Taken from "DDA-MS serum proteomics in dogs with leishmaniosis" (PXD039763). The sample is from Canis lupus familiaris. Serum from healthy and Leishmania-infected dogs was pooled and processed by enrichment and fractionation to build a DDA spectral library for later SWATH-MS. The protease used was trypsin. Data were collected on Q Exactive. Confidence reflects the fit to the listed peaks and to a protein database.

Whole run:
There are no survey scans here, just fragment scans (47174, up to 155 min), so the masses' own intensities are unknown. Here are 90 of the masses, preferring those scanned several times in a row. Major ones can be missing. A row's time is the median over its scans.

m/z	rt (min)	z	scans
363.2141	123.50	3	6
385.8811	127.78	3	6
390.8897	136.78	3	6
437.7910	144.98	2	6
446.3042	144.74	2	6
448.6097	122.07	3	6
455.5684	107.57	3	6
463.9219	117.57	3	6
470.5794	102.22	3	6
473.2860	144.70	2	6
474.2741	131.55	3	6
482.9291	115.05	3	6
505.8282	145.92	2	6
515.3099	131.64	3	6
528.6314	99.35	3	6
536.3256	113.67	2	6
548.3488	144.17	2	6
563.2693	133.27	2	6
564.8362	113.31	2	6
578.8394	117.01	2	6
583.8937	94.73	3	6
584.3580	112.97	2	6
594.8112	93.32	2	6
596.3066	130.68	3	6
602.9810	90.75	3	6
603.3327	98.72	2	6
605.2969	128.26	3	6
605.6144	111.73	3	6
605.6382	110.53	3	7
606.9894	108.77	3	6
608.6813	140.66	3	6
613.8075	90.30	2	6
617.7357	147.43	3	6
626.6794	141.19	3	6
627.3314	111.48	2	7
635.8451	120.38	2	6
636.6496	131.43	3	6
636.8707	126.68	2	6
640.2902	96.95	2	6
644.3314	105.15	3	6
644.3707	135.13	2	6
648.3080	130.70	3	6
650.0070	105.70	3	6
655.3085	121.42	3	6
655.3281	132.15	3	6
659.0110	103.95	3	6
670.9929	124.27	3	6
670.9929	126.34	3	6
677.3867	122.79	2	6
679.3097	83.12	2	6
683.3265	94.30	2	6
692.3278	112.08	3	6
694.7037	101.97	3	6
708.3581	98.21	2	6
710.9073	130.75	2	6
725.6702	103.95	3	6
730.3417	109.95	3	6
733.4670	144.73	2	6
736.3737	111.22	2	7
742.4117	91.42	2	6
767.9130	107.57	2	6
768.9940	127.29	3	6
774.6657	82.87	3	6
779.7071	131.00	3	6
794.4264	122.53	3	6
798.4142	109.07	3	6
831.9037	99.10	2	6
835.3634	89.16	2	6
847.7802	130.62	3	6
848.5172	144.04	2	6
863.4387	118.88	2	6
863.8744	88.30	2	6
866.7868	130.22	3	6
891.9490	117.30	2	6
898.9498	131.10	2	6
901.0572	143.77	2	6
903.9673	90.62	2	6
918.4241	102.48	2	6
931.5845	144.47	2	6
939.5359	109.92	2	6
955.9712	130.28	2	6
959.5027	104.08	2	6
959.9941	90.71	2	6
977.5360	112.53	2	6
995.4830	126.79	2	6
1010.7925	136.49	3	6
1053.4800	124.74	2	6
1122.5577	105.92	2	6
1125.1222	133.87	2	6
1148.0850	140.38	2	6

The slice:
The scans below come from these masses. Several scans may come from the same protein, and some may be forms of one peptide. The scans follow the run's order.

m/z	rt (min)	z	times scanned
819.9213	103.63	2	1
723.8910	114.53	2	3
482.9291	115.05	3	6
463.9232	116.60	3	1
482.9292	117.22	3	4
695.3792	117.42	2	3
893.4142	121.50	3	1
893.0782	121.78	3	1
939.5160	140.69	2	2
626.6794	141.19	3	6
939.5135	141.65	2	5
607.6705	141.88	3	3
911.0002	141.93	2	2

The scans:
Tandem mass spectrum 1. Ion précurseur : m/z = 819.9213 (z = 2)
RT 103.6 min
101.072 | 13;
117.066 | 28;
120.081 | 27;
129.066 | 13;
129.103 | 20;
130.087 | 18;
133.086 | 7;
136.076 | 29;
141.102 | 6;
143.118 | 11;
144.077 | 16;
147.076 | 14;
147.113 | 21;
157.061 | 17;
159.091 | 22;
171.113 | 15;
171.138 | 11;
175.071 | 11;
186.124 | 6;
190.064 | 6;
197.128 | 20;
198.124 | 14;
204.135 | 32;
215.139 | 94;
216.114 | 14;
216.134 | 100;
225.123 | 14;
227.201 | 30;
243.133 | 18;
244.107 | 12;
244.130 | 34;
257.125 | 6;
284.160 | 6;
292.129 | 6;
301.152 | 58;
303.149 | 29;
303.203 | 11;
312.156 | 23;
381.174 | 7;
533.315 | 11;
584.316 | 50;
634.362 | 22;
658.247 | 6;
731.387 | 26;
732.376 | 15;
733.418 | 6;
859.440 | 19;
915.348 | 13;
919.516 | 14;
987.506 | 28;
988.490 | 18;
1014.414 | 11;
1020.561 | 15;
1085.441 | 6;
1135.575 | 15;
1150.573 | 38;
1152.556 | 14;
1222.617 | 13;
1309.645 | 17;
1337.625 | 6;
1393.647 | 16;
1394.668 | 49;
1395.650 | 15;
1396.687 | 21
Best candidate: ELSSSDTVSVTC[Carbamidomethyl]LIK
Confidence: 99%
Next best: none close
Identified fragments:
y1+: 147.113
y4+: 533.315
y5+: 634.362
y6+: 733.418
y8+: 919.516
y9+: 1020.561
y10+: 1135.575
y11+: 1222.617
y12+: 1309.645
y13+: 1396.687
b2+: 243.133
y1-NH3+: 130.087
b2-H2O+: 225.123
b3-H2O+: 312.156
a2+: 215.139

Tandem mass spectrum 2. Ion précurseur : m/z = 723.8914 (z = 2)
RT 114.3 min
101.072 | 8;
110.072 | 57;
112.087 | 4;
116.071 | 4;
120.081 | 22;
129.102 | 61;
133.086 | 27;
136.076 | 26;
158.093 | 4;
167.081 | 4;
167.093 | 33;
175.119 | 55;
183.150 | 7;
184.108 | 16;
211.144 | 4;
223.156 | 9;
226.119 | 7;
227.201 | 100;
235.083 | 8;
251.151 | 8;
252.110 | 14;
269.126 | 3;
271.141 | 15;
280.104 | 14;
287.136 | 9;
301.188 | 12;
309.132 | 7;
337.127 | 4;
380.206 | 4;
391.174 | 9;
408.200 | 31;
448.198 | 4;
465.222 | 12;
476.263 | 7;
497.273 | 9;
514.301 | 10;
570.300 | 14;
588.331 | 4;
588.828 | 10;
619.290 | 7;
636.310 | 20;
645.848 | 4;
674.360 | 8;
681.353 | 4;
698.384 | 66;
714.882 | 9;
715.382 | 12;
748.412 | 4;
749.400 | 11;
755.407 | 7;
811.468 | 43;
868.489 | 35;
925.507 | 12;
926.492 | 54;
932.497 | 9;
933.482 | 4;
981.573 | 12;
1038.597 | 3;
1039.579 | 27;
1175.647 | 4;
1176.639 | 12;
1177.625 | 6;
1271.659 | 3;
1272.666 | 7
Best candidate: [Carbamidomethyl]-VNHIDLPSPIER
Confidence: 55%
Next best: none close
Identified fragments:
y1+: 175.119
y4+: 514.301
y6+: 698.384
y7+: 811.468
y8+: 926.492
y9+: 1039.579
y10+: 1176.639
y10++: 588.828
y11++: 645.848
b2+: 271.141
b3+: 408.200
b5+: 636.310
b6+: 749.400
b8+: 933.482
b11+: 1272.666
y1-NH3+: 158.093
y2-NH3+: 287.136
y4-NH3+: 497.273
y6-NH3+: 681.353
b3-NH3+: 391.174
b5-NH3+: 619.290
a1+: 129.102
a3+: 380.206
precursor-H2O++: 714.882
precursor-NH3++: 715.382
int(LP-CO): 183.150
int(LP): 211.144
int(HI-CO): 223.156
int(HI): 251.151
int(NH): 252.110
immonium H: 110.072
immonium R-NH3: 112.087

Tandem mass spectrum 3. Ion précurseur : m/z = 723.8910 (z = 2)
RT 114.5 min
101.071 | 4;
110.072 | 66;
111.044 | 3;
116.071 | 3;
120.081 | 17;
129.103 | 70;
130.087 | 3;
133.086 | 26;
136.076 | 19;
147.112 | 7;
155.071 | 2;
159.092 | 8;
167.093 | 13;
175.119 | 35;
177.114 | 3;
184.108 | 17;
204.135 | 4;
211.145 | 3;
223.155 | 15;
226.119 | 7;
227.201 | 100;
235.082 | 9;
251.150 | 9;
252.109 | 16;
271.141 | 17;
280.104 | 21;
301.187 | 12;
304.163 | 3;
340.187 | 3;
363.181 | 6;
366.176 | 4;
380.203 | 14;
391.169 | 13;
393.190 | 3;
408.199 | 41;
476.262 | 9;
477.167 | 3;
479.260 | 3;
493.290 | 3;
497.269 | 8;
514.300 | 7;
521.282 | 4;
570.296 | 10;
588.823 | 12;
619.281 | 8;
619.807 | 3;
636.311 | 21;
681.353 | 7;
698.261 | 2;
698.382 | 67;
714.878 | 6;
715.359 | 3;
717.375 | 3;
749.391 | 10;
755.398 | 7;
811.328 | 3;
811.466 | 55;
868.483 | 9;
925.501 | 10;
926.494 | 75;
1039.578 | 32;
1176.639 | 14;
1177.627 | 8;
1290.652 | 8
Best candidate: [Carbamidomethyl]-VNHIDLPSPIER
Confidence: 70%
Next best: none close
Identified fragments:
y1+: 175.119
y2+: 304.163
y4+: 514.300
y6+: 698.382
y7+: 811.466
y8+: 926.494
y9+: 1039.578
y10+: 1176.639
y10++: 588.823
b2+: 271.141
b3+: 408.199
b4+: 521.282
b5+: 636.311
b6+: 749.391
y4-NH3+: 497.269
y6-NH3+: 681.353
b3-NH3+: 391.169
b5-NH3+: 619.281
a1+: 129.103
a3+: 380.203
a4+: 493.290
precursor-H2O++: 714.878
int(LP): 211.145
int(HI-CO): 223.155
int(HI): 251.150
int(NH): 252.109
int(PIE): 340.187
int(HID): 366.176
int(HIDL): 479.260
immonium H: 110.072

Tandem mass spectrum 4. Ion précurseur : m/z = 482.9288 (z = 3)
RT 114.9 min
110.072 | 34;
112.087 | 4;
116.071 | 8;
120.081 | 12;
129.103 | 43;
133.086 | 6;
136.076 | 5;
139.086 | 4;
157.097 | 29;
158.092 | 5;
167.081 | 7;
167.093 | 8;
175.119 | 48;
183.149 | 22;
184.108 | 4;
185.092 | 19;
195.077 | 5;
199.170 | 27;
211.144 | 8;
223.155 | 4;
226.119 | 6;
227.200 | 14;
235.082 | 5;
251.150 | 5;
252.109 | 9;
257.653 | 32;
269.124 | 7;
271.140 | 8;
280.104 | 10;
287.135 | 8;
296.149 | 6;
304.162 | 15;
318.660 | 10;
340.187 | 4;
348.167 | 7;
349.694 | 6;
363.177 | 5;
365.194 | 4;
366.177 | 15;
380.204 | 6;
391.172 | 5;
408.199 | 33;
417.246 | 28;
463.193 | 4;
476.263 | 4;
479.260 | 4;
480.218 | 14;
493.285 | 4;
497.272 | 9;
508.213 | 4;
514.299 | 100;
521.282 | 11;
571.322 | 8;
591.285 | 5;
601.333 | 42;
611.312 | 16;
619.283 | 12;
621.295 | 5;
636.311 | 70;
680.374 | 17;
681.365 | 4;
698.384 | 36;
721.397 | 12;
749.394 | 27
Best candidate: [Carbamidomethyl]-VNHIDLPSPIER
Confidence: 85%
Next best: none close
Identified fragments:
y1+: 175.119
y2+: 304.162
y3+: 417.246
y4+: 514.299
y4++: 257.653
y5+: 601.333
y6+: 698.384
y6++: 349.694
b1+: 157.097
b2+: 271.140
b3+: 408.199
b4+: 521.282
b5+: 636.311
b5++: 318.660
b6+: 749.394
y1-NH3+: 158.092
y2-NH3+: 287.135
y4-NH3+: 497.272
y6-H2O+: 680.374
b3-NH3+: 391.172
b5-NH3+: 619.283
a1+: 129.103
a3+: 380.204
a4+: 493.285
a6+: 721.397
int(PS-H2O): 167.081
int(LP-CO): 183.149
int(PS): 185.092
int(LP): 211.144
int(HI-CO): 223.155
int(HI): 251.150
int(NH): 252.109
int(PIE): 340.187
int(NHI): 365.194
int(HID): 366.177
int(HIDL): 479.260
int(NHID): 480.218
immonium H: 110.072
immonium R-NH3: 112.087

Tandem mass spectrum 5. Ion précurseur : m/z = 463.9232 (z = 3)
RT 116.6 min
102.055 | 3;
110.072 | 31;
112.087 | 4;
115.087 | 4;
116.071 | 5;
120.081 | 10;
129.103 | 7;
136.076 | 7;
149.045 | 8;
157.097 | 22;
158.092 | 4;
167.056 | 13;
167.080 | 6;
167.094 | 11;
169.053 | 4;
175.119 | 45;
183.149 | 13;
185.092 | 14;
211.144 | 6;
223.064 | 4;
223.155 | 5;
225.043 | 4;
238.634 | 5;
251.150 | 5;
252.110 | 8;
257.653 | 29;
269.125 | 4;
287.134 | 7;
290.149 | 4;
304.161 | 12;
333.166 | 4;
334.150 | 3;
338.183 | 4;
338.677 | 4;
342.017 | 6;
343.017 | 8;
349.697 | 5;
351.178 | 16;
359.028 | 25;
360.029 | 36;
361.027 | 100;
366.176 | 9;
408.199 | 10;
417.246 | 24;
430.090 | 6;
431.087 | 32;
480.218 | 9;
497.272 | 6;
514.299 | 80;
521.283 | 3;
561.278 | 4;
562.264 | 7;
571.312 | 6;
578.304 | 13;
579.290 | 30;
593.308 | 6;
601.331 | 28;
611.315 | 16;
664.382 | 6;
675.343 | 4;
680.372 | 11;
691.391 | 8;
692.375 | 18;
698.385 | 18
Compared with scan 4, the neutral mass is about 57.02 Da lighter. Recurring here: that scan's y1+, y2+, y3+, y4+, y4++, y5+, y6+ and y6++. Shifted by that mass, divided by the ion's charge: that scan's b3+ to 351.178, b5+ to 579.290, b5++ to 290.149, b6+ to 692.375.
Best candidate: VNHIDLPSPIER
Confidence: 99%
Next best: none close
Identified fragments:
y1+: 175.119
y2+: 304.161
y3+: 417.246
y4+: 514.299
y4++: 257.653
y5+: 601.331
y6+: 698.385
y6++: 349.697
b3+: 351.178
b5+: 579.290
b5++: 290.149
b6+: 692.375
y1-NH3+: 158.092
y2-NH3+: 287.134
y4-NH3+: 497.272
y6-H2O+: 680.372
b3-H2O+: 333.166
b3-NH3+: 334.150
b5-H2O+: 561.278
b5-NH3+: 562.264
b6-NH3+: 675.343
a6+: 664.382
int(PS-CO): 157.097
int(PS-H2O): 167.080
int(LP-CO): 183.149
int(PS): 185.092
int(LP): 211.144
int(HI-CO): 223.155
int(HI): 251.150
int(NH): 252.110
int(HID): 366.176
int(NHID): 480.218
immonium E: 102.055
immonium H: 110.072
immonium R-NH3: 112.087

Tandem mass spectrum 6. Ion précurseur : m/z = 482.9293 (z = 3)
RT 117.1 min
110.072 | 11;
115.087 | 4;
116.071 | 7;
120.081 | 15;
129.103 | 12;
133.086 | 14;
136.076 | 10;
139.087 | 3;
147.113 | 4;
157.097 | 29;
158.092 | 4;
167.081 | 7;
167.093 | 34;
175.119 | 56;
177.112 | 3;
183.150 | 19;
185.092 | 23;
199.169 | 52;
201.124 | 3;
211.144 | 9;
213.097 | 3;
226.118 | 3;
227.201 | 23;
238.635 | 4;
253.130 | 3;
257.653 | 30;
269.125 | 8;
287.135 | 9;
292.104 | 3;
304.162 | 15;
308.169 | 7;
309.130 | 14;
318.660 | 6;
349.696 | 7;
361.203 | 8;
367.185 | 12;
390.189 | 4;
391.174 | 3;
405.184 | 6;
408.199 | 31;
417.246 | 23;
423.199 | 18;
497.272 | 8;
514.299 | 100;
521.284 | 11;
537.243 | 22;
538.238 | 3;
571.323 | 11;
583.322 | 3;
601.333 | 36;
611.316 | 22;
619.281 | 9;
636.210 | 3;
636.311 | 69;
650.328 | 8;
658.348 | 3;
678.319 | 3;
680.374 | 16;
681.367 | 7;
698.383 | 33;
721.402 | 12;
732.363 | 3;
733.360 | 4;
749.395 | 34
The same precursor as scan 4, but 2 min later. Recurring here: scan 4's y1+, y2+, y3+, y4+, y4++, y5+, y6+ and y6++.
Best candidate: [Carbamidomethyl]-VNHIDLPSPIER
Confidence: 75%
Next best: VNH[Carbamidomethyl]IDLPSPIER, probability 15%
Identified fragments for the leading candidate:
y1+: 175.119
y2+: 304.162
y3+: 417.246
y4+: 514.299
y4++: 257.653
y5+: 601.333
y6+: 698.383
y6++: 349.696
b1+: 157.097
b3+: 408.199
b4+: 521.284
b5+: 636.311
b5++: 318.660
b6+: 749.395
y1-NH3+: 158.092
y2-NH3+: 287.135
y4-NH3+: 497.272
y5-H2O+: 583.322
y6-H2O+: 680.374
b2-H2O+: 253.130
b3-H2O+: 390.189
b3-NH3+: 391.174
b5-NH3+: 619.281
b6-NH3+: 732.363
a1+: 129.103
a6+: 721.402
int(PS-H2O): 167.081
int(LP-CO): 183.150
int(PS): 185.092
int(LP): 211.144
immonium H: 110.072

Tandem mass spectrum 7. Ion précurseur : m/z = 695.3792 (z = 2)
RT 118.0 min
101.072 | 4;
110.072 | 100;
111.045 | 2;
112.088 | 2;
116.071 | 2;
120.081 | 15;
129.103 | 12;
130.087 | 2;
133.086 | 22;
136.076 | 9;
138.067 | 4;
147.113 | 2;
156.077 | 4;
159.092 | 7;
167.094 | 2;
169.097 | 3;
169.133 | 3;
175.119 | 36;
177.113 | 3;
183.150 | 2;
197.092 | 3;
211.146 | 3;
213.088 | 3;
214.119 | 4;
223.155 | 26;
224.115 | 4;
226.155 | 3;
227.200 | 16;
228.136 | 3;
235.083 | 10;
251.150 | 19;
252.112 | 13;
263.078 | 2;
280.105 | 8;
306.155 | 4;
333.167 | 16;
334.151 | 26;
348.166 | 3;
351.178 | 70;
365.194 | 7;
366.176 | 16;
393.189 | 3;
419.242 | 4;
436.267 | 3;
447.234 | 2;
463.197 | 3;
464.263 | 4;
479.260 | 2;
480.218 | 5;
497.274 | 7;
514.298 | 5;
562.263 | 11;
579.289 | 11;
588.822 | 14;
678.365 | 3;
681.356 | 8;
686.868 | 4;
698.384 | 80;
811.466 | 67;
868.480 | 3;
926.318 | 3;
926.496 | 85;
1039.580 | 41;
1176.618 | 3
The same neutral mass as scan 5, at another charge. The peaks in common include that scan's b3+, b5+, y1+, y4+ and y6+.
Best candidate: VNHIDLPSPIER
Confidence: 99%
Next best: none close
Identified fragments:
y1+: 175.119
y4+: 514.298
y6+: 698.384
y7+: 811.466
y8+: 926.496
y9+: 1039.580
y10++: 588.822
b2+: 214.119
b3+: 351.178
b4+: 464.263
b5+: 579.289
y4-NH3+: 497.274
y6-NH3+: 681.356
b2-NH3+: 197.092
b3-H2O+: 333.167
b3-NH3+: 334.151
b4-NH3+: 447.234
b5-NH3+: 562.263
a4+: 436.267
precursor-NH3++: 686.868
int(LP-CO): 183.150
int(LP): 211.146
int(HI-CO): 223.155
int(NH-CO): 224.115
int(HI): 251.150
int(NH): 252.112
int(NHI): 365.194
int(HID): 366.176
int(HIDL): 479.260
int(NHID): 480.218
immonium H: 110.072
immonium R-NH3: 112.088

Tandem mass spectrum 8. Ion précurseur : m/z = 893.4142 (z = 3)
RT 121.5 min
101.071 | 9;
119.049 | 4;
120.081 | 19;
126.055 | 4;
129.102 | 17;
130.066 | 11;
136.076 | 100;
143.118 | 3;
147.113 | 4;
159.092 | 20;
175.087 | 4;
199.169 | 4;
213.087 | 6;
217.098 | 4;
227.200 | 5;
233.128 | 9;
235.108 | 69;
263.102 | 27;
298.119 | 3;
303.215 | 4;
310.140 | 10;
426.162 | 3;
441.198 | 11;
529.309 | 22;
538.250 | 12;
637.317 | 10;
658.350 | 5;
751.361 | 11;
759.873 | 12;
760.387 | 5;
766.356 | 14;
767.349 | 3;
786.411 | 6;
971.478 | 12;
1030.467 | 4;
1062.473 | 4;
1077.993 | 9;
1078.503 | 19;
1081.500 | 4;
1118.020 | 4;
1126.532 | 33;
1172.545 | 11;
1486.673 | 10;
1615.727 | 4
Best candidate: DFYPPDIDVEWQSNGQQEPERK selected as M+1
Confidence: 99%
Next best: none close
Identified fragments:
y1+: 147.113
y2+: 303.215
y4+: 529.309
y5+: 658.350
y6+: 786.411
y8+: 971.478
y10+: 1172.545
y13+: 1615.727
y18++: 1077.993
y19++: 1126.532
y19+++: 751.361
b2+: 263.102
b3+: 426.162
b9+: 1062.473
y1-H2O+: 129.102
y19-NH3++: 1118.020
a2+: 235.108
int(PD): 213.087
int(PPD): 310.140
int(PDID): 441.198
int(PPDID): 538.250
int(PPDIDV): 637.317
immonium Q: 101.071
immonium F: 120.081
immonium Y: 136.076
immonium W: 159.092
y18++ isotope: 1078.503

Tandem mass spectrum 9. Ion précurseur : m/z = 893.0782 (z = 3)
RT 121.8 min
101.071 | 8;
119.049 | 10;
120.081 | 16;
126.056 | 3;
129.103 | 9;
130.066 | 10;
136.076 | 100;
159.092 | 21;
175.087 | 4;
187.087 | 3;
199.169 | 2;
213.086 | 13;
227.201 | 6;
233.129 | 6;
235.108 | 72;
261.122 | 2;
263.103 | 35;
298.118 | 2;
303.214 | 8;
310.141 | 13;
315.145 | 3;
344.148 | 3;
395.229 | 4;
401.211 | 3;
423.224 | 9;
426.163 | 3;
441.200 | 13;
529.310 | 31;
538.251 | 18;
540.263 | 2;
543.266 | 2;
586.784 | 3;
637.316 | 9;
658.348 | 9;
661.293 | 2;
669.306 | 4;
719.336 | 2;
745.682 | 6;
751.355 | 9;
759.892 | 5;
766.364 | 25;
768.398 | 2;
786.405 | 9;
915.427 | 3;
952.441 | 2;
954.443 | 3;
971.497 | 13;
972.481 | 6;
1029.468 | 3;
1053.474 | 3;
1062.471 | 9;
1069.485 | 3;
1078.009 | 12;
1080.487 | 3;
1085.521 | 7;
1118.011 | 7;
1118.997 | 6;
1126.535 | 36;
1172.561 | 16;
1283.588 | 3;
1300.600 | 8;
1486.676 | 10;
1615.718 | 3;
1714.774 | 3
Best candidate: DFYPPDIDVEWQSNGQQEPERK
Confidence: 99%
Next best: none close
Identified fragments:
y2+: 303.214
y4+: 529.310
y5+: 658.348
y6+: 786.405
y8+: 971.497
y9+: 1085.521
y9++: 543.266
y10+: 1172.561
y10++: 586.784
y11+: 1300.600
y12+: 1486.676
y13+: 1615.718
y14+: 1714.774
y15++: 915.427
y17++: 1029.468
y18++: 1078.009
y19++: 1126.535
y19+++: 751.355
b2+: 263.103
b3+: 426.163
b9+: 1062.471
y1-H2O+: 129.103
y6-H2O+: 768.398
y8-NH3+: 954.443
y11-NH3+: 1283.588
y18-NH3++: 1069.485
y19-NH3++: 1118.011
a2+: 235.108
int(PD): 213.086
int(YP-CO): 233.129
int(YP): 261.122
int(PPD): 310.141
int(WQ): 315.145
int(PPDI): 423.224
int(PPDID): 538.251
int(PDIDV): 540.263
int(PPDIDV): 637.316
int(PDIDVE): 669.306
immonium Q: 101.071
immonium F: 120.081
immonium Y: 136.076
immonium W: 159.092

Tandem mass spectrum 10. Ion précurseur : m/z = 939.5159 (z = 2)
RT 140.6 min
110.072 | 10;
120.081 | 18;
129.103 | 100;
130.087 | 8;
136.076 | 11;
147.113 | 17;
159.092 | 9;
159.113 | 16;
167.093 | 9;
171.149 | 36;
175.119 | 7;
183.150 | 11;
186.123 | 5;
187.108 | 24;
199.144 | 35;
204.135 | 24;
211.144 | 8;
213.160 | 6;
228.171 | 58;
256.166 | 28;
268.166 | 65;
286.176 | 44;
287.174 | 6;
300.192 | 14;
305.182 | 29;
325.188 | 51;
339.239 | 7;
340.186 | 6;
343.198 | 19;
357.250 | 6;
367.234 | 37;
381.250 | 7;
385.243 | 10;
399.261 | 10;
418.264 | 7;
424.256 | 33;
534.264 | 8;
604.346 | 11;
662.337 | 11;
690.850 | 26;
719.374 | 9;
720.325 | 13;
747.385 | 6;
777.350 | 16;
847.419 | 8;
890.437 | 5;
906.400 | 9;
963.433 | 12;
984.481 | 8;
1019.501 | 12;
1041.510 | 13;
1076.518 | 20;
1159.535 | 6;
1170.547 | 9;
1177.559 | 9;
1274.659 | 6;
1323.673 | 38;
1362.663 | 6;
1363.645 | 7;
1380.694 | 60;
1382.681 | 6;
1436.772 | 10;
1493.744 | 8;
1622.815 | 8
Best candidate: VVSVLPIEH[Carbamidomethyl]QDWLTGK
Confidence: 70%
Next best: none close
Identified fragments:
y1+: 147.113
y2+: 204.135
y3+: 305.182
y4+: 418.264
y5+: 604.346
y6+: 719.374
y8+: 1041.510
y9+: 1170.547
y11+: 1380.694
y11++: 690.850
y12++: 747.385
b2+: 199.144
b3+: 286.176
b4+: 385.243
b11+: 1274.659
y1-H2O+: 129.103
y1-NH3+: 130.087
y2-H2O+: 186.123
y2-NH3+: 187.108
y3-H2O+: 287.174
b3-H2O+: 268.166
b4-H2O+: 367.234
a2+: 171.149
a4+: 357.250
int(LP-CO): 183.150
int(LP): 211.144
int(VL): 213.160
int(SVL): 300.192
int(PIE): 340.186
int(VSVL): 399.261
int(PIEH[Carbamidomethyl]): 534.264
int(PIEH[Carbamidomethyl]QD): 777.350
immonium H: 110.072
immonium W: 159.092

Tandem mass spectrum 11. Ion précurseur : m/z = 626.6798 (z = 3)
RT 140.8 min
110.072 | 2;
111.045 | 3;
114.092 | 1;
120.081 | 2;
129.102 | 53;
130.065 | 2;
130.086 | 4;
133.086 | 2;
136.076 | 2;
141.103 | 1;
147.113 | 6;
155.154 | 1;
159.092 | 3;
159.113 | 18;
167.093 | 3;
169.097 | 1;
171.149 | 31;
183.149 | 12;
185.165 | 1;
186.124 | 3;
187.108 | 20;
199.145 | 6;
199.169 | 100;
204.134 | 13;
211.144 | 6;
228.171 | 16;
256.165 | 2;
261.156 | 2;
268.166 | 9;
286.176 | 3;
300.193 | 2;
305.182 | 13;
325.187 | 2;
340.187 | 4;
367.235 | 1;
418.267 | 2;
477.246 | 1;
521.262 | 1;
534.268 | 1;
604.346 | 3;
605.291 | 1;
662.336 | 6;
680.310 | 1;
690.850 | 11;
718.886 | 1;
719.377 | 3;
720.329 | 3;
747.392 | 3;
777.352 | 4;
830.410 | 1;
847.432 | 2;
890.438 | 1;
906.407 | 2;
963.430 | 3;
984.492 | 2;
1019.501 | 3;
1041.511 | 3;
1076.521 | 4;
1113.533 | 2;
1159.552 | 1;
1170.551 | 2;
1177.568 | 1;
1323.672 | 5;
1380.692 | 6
Best candidate: VVSVLPIEH[Carbamidomethyl]QDWLTGK
Confidence: 70%
Next best: none close
Identified fragments:
y1+: 147.113
y2+: 204.134
y3+: 305.182
y4+: 418.267
y5+: 604.346
y6+: 719.377
y7+: 847.432
y8+: 1041.511
y8++: 521.262
y9+: 1170.551
y11+: 1380.692
y11++: 690.850
y12++: 747.392
b2+: 199.145
b3+: 286.176
y1-H2O+: 129.102
y1-NH3+: 130.086
y2-H2O+: 186.124
y2-NH3+: 187.108
y7-NH3+: 830.410
b3-H2O+: 268.166
b4-H2O+: 367.235
a2+: 171.149
int(SVL): 300.193
int(PIE): 340.187
int(PIEH[Carbamidomethyl]): 534.268
int(PIEH[Carbamidomethyl]QD): 777.352
immonium H: 110.072
immonium W: 159.092

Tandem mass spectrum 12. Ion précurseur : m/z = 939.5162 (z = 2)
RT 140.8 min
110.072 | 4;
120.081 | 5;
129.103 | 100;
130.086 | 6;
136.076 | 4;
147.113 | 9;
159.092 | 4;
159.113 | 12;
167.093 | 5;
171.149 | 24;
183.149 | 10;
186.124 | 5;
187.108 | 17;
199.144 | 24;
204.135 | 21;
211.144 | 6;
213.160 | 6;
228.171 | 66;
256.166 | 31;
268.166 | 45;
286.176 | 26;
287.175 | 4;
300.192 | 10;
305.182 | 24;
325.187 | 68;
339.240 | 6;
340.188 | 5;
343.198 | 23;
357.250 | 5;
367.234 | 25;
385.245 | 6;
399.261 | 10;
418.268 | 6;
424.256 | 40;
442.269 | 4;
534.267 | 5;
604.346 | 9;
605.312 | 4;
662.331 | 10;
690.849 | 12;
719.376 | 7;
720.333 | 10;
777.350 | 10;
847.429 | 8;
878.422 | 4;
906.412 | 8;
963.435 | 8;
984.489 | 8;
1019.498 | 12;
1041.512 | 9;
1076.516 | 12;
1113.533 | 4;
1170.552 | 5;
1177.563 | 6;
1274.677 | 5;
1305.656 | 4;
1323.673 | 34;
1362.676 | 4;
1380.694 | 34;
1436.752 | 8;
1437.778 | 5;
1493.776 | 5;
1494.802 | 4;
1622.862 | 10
Best candidate: VVSVLPIEH[Carbamidomethyl]QDWLTGK
Confidence: 55%
Next best: VVSVLPIE[Carbamidomethyl]HQDWLTGK, probability 15%
Identified fragments for the leading candidate:
y1+: 147.113
y2+: 204.135
y3+: 305.182
y4+: 418.268
y5+: 604.346
y6+: 719.376
y7+: 847.429
y8+: 1041.512
y9+: 1170.552
y11+: 1380.694
y11++: 690.849
y12+: 1493.776
b2+: 199.144
b3+: 286.176
b4+: 385.245
b11+: 1274.677
y1-H2O+: 129.103
y1-NH3+: 130.086
y2-H2O+: 186.124
y2-NH3+: 187.108
y3-H2O+: 287.175
y11-H2O+: 1362.676
b3-H2O+: 268.166
b4-H2O+: 367.234
a2+: 171.149
a4+: 357.250
int(SVL): 300.192
int(PIE): 340.188
int(VSVL): 399.261
int(PIEH[Carbamidomethyl]): 534.267
int(PIEH[Carbamidomethyl]Q): 662.331
int(PIEH[Carbamidomethyl]QD): 777.350
immonium H: 110.072
immonium W: 159.092

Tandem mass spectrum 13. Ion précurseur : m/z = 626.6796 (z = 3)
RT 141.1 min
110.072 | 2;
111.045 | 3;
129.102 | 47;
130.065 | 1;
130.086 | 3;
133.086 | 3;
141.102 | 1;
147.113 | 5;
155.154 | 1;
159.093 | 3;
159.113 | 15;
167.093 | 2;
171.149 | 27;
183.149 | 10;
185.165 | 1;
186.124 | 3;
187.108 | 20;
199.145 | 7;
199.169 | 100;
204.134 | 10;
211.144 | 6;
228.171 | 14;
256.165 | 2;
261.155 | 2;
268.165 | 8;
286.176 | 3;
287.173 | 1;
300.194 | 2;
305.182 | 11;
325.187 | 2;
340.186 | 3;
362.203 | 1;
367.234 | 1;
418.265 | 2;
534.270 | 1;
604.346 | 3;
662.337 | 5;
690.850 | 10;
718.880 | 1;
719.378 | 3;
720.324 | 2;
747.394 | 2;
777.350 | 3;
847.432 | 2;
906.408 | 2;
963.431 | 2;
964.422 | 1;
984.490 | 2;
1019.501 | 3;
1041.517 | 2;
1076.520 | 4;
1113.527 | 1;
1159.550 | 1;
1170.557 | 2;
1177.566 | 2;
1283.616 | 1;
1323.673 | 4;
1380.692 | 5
Best candidate: VVSVLPIEH[Carbamidomethyl]QDWLTGK
Confidence: 50%
Next best: VVSVLPIE[Carbamidomethyl]HQDWLTGK, probability 25%
Identified fragments for the leading candidate:
y1+: 147.113
y2+: 204.134
y3+: 305.182
y4+: 418.265
y5+: 604.346
y6+: 719.378
y7+: 847.432
y8+: 1041.517
y9+: 1170.557
y11+: 1380.692
y11++: 690.850
y12++: 747.394
b2+: 199.145
b3+: 286.176
y1-H2O+: 129.102
y1-NH3+: 130.086
y2-H2O+: 186.124
y2-NH3+: 187.108
y3-H2O+: 287.173
b3-H2O+: 268.165
b4-H2O+: 367.234
a2+: 171.149
int(SVL): 300.194
int(PIE): 340.186
int(PIEH[Carbamidomethyl]): 534.270
int(PIEH[Carbamidomethyl]QD): 777.350
immonium H: 110.072
immonium W: 159.093

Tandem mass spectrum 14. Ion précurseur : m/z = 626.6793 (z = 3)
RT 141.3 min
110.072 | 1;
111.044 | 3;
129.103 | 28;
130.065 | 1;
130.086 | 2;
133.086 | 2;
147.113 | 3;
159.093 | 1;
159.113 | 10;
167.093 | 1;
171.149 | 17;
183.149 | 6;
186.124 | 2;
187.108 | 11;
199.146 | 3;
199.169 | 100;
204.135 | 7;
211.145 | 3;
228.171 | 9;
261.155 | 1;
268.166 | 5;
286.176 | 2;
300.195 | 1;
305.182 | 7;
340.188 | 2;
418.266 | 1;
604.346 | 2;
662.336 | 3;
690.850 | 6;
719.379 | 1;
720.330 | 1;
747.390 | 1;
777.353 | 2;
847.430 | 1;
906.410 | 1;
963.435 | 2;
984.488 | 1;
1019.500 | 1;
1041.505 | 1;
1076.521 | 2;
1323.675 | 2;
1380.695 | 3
Best candidate: VVSVLPIEH[Carbamidomethyl]QDWLTGK
Confidence: 45%
Next best: VVSVLPIE[Carbamidomethyl]HQDWLTGK, probability 25%
Identified fragments for the leading candidate:
y1+: 147.113
y2+: 204.135
y3+: 305.182
y4+: 418.266
y5+: 604.346
y6+: 719.379
y7+: 847.430
y8+: 1041.505
y11+: 1380.695
y11++: 690.850
y12++: 747.390
b2+: 199.146
b3+: 286.176
y1-H2O+: 129.103
y1-NH3+: 130.086
y2-H2O+: 186.124
y2-NH3+: 187.108
b3-H2O+: 268.166
a2+: 171.149
int(SVL): 300.195
int(PIE): 340.188
int(PIEH[Carbamidomethyl]QD): 777.353
immonium H: 110.072
immonium W: 159.093

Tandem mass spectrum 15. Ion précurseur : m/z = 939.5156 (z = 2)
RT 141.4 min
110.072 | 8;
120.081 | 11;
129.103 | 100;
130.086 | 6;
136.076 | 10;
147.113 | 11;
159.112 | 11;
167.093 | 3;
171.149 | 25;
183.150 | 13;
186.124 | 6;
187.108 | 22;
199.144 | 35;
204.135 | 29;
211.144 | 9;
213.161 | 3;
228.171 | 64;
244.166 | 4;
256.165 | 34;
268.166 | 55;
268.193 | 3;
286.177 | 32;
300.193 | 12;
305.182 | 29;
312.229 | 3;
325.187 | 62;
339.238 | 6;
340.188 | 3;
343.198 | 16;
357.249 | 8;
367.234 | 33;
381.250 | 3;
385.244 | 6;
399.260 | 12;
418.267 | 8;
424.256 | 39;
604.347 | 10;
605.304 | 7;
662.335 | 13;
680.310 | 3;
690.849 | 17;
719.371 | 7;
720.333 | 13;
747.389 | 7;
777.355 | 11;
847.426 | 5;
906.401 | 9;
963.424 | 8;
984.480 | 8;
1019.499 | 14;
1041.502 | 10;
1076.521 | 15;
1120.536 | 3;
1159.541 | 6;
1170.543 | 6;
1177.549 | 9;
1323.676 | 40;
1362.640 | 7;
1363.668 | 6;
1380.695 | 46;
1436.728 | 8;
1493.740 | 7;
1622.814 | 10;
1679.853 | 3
Best candidate: VVSVLPIEH[Carbamidomethyl]QDWLTGK
Confidence: 55%
Next best: VVSVLPIE[Carbamidomethyl]HQDWLTGK, probability 15%
Identified fragments for the leading candidate:
y1+: 147.113
y2+: 204.135
y3+: 305.182
y4+: 418.267
y5+: 604.347
y6+: 719.371
y7+: 847.426
y8+: 1041.502
y9+: 1170.543
y11+: 1380.695
y11++: 690.849
y12++: 747.389
y14+: 1679.853
b2+: 199.144
b3+: 286.177
b4+: 385.244
y1-H2O+: 129.103
y1-NH3+: 130.086
y2-H2O+: 186.124
y2-NH3+: 187.108
y11-NH3+: 1363.668
b3-H2O+: 268.166
b4-H2O+: 367.234
a2+: 171.149
a4+: 357.249
int(SVL): 300.193
int(PIE): 340.188
int(VSVL): 399.260
int(PIEH[Carbamidomethyl]QD): 777.355
immonium H: 110.072

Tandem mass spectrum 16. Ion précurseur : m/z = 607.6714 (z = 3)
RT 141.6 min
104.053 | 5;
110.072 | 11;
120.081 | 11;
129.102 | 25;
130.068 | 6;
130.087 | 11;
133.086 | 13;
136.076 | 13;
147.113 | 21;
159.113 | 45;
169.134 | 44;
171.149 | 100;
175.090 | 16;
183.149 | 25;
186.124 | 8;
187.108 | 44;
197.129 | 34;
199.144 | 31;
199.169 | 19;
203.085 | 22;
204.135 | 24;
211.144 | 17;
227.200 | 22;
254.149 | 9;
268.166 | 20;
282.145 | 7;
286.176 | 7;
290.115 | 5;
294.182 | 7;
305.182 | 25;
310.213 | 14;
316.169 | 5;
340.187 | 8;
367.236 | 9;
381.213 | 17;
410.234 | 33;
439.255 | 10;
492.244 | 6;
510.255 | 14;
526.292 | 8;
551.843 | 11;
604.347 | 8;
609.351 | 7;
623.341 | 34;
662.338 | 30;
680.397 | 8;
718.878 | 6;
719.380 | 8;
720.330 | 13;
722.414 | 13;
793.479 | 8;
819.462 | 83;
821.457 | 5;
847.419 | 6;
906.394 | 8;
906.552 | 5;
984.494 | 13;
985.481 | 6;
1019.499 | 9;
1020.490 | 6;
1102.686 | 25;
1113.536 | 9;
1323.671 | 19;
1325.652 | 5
Best candidate: VVSVLPIEHQDWLTGK
Confidence: 99%
Next best: none close
Identified fragments:
y1+: 147.113
y2+: 204.135
y3+: 305.182
y5+: 604.347
y6+: 719.380
y8+: 984.494
y9+: 1113.536
y11+: 1323.671
y11++: 662.338
y12++: 718.878
b2+: 199.144
b3+: 286.176
y1-H2O+: 129.102
y1-NH3+: 130.087
y2-H2O+: 186.124
y2-NH3+: 187.108
b3-H2O+: 268.166
b4-H2O+: 367.236
a2+: 171.149
int(VLP): 310.213
int(PIE): 340.187
int(PIEHQD): 720.330
immonium H: 110.072

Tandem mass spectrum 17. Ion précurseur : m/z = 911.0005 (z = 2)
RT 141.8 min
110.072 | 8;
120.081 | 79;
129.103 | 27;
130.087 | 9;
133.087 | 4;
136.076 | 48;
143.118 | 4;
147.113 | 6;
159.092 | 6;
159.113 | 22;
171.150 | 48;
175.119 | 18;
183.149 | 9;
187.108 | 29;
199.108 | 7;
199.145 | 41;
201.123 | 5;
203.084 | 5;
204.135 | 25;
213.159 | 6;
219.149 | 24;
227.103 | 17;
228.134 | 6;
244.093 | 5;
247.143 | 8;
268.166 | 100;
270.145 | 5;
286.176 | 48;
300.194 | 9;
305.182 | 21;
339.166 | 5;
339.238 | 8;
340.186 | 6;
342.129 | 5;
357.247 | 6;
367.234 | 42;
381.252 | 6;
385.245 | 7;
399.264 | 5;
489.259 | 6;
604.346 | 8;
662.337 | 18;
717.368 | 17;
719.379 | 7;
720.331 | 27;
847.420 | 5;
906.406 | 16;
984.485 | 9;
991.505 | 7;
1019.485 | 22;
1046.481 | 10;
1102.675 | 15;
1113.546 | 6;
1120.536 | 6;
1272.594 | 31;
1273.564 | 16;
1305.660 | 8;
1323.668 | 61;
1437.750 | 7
The same neutral mass as scan 16, at another charge and at about the same time. Recurring here: that scan's y2+, y3+, y5+, y6+, y8+, y9+, y11+ and y11++.
Best candidate: VVSVLPIEHQDWLTGK
Confidence: 99%
Next best: none close
Identified fragments:
y1+: 147.113
y2+: 204.135
y3+: 305.182
y5+: 604.346
y6+: 719.379
y7+: 847.420
y8+: 984.485
y9+: 1113.546
y11+: 1323.668
y11++: 662.337
b2+: 199.145
b3+: 286.176
b4+: 385.245
y1-H2O+: 129.103
y1-NH3+: 130.087
y2-NH3+: 187.108
y11-H2O+: 1305.660
b3-H2O+: 268.166
b4-H2O+: 367.234
a2+: 171.150
a4+: 357.247
int(VL): 213.159
int(QD): 244.093
int(SVL): 300.194
int(PIE): 340.186
int(PIEHQD): 720.331
immonium H: 110.072
immonium W: 159.092

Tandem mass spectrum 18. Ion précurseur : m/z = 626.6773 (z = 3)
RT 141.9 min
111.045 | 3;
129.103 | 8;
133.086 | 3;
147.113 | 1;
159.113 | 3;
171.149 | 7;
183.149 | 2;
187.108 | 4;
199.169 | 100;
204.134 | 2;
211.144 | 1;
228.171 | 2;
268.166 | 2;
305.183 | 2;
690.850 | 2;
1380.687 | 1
Best candidate: VVSVLPIEH[Carbamidomethyl]QDWLTGK
Confidence: 25%
Next best: VVSVLPIE[Carbamidomethyl]HQDWLTGK, probability 5%; VVSVLPIEHQD[Carbamidomethyl]WLTGK, probability 5%
Identified fragments for the leading candidate:
y1+: 147.113
y2+: 204.134
y3+: 305.183
y11+: 1380.687
y11++: 690.850
y1-H2O+: 129.103
y2-NH3+: 187.108
b3-H2O+: 268.166
a2+: 171.149

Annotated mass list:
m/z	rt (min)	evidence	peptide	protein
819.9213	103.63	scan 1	ELSSSDTVSVTC[Carbamidomethyl]LIK	Ig-like domain-containing protein (A0A8I3RZS1)
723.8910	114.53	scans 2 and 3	[Carbamidomethyl]-VNHIDLPSPIER (uncertain)	Ig-like domain-containing protein (A0A8I3RZS1), if the peptide is right
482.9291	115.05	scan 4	[Carbamidomethyl]-VNHIDLPSPIER	Ig-like domain-containing protein (A0A8I3RZS1)
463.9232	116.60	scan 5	VNHIDLPSPIER	Ig-like domain-containing protein (A0A8I3RZS1)
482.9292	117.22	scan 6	[Carbamidomethyl]-VNHIDLPSPIER (site uncertain)	Ig-like domain-containing protein (A0A8I3RZS1)
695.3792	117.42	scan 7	VNHIDLPSPIER	Ig-like domain-containing protein (A0A8I3RZS1)
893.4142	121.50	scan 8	DFYPPDIDVEWQSNGQQEPERK selected as M+1	Ig-like domain-containing protein (A0A8I3RZS1)
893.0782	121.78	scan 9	DFYPPDIDVEWQSNGQQEPERK	Ig-like domain-containing protein (A0A8I3RZS1)
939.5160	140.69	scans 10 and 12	VVSVLPIEH[Carbamidomethyl]QDWLTGK (uncertain)	Ig-like domain-containing protein (A0A8I3RZS1), if the peptide is right
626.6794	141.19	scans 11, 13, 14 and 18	VVSVLPIEH[Carbamidomethyl]QDWLTGK (uncertain)	Ig-like domain-containing protein (A0A8I3RZS1), if the peptide is right
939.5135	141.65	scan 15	VVSVLPIEH[Carbamidomethyl]QDWLTGK (uncertain)	Ig-like domain-containing protein (A0A8I3RZS1), if the peptide is right
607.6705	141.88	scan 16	VVSVLPIEHQDWLTGK	Ig-like domain-containing protein (A0A8I3RZS1)
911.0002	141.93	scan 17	VVSVLPIEHQDWLTGK	Ig-like domain-containing protein (A0A8I3RZS1)

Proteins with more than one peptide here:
- Scans 1, 4, 5, 6, 7, 8, 9, 16 and 17: 4 peptides of Ig-like domain-containing protein (A0A8I3RZS1). These scans cover residues 320-335, 341-352 and 375-411 of its 468 residues. Scans 2, 3, 10, 11, 12, 13, 14, 15 and 18 may belong here too.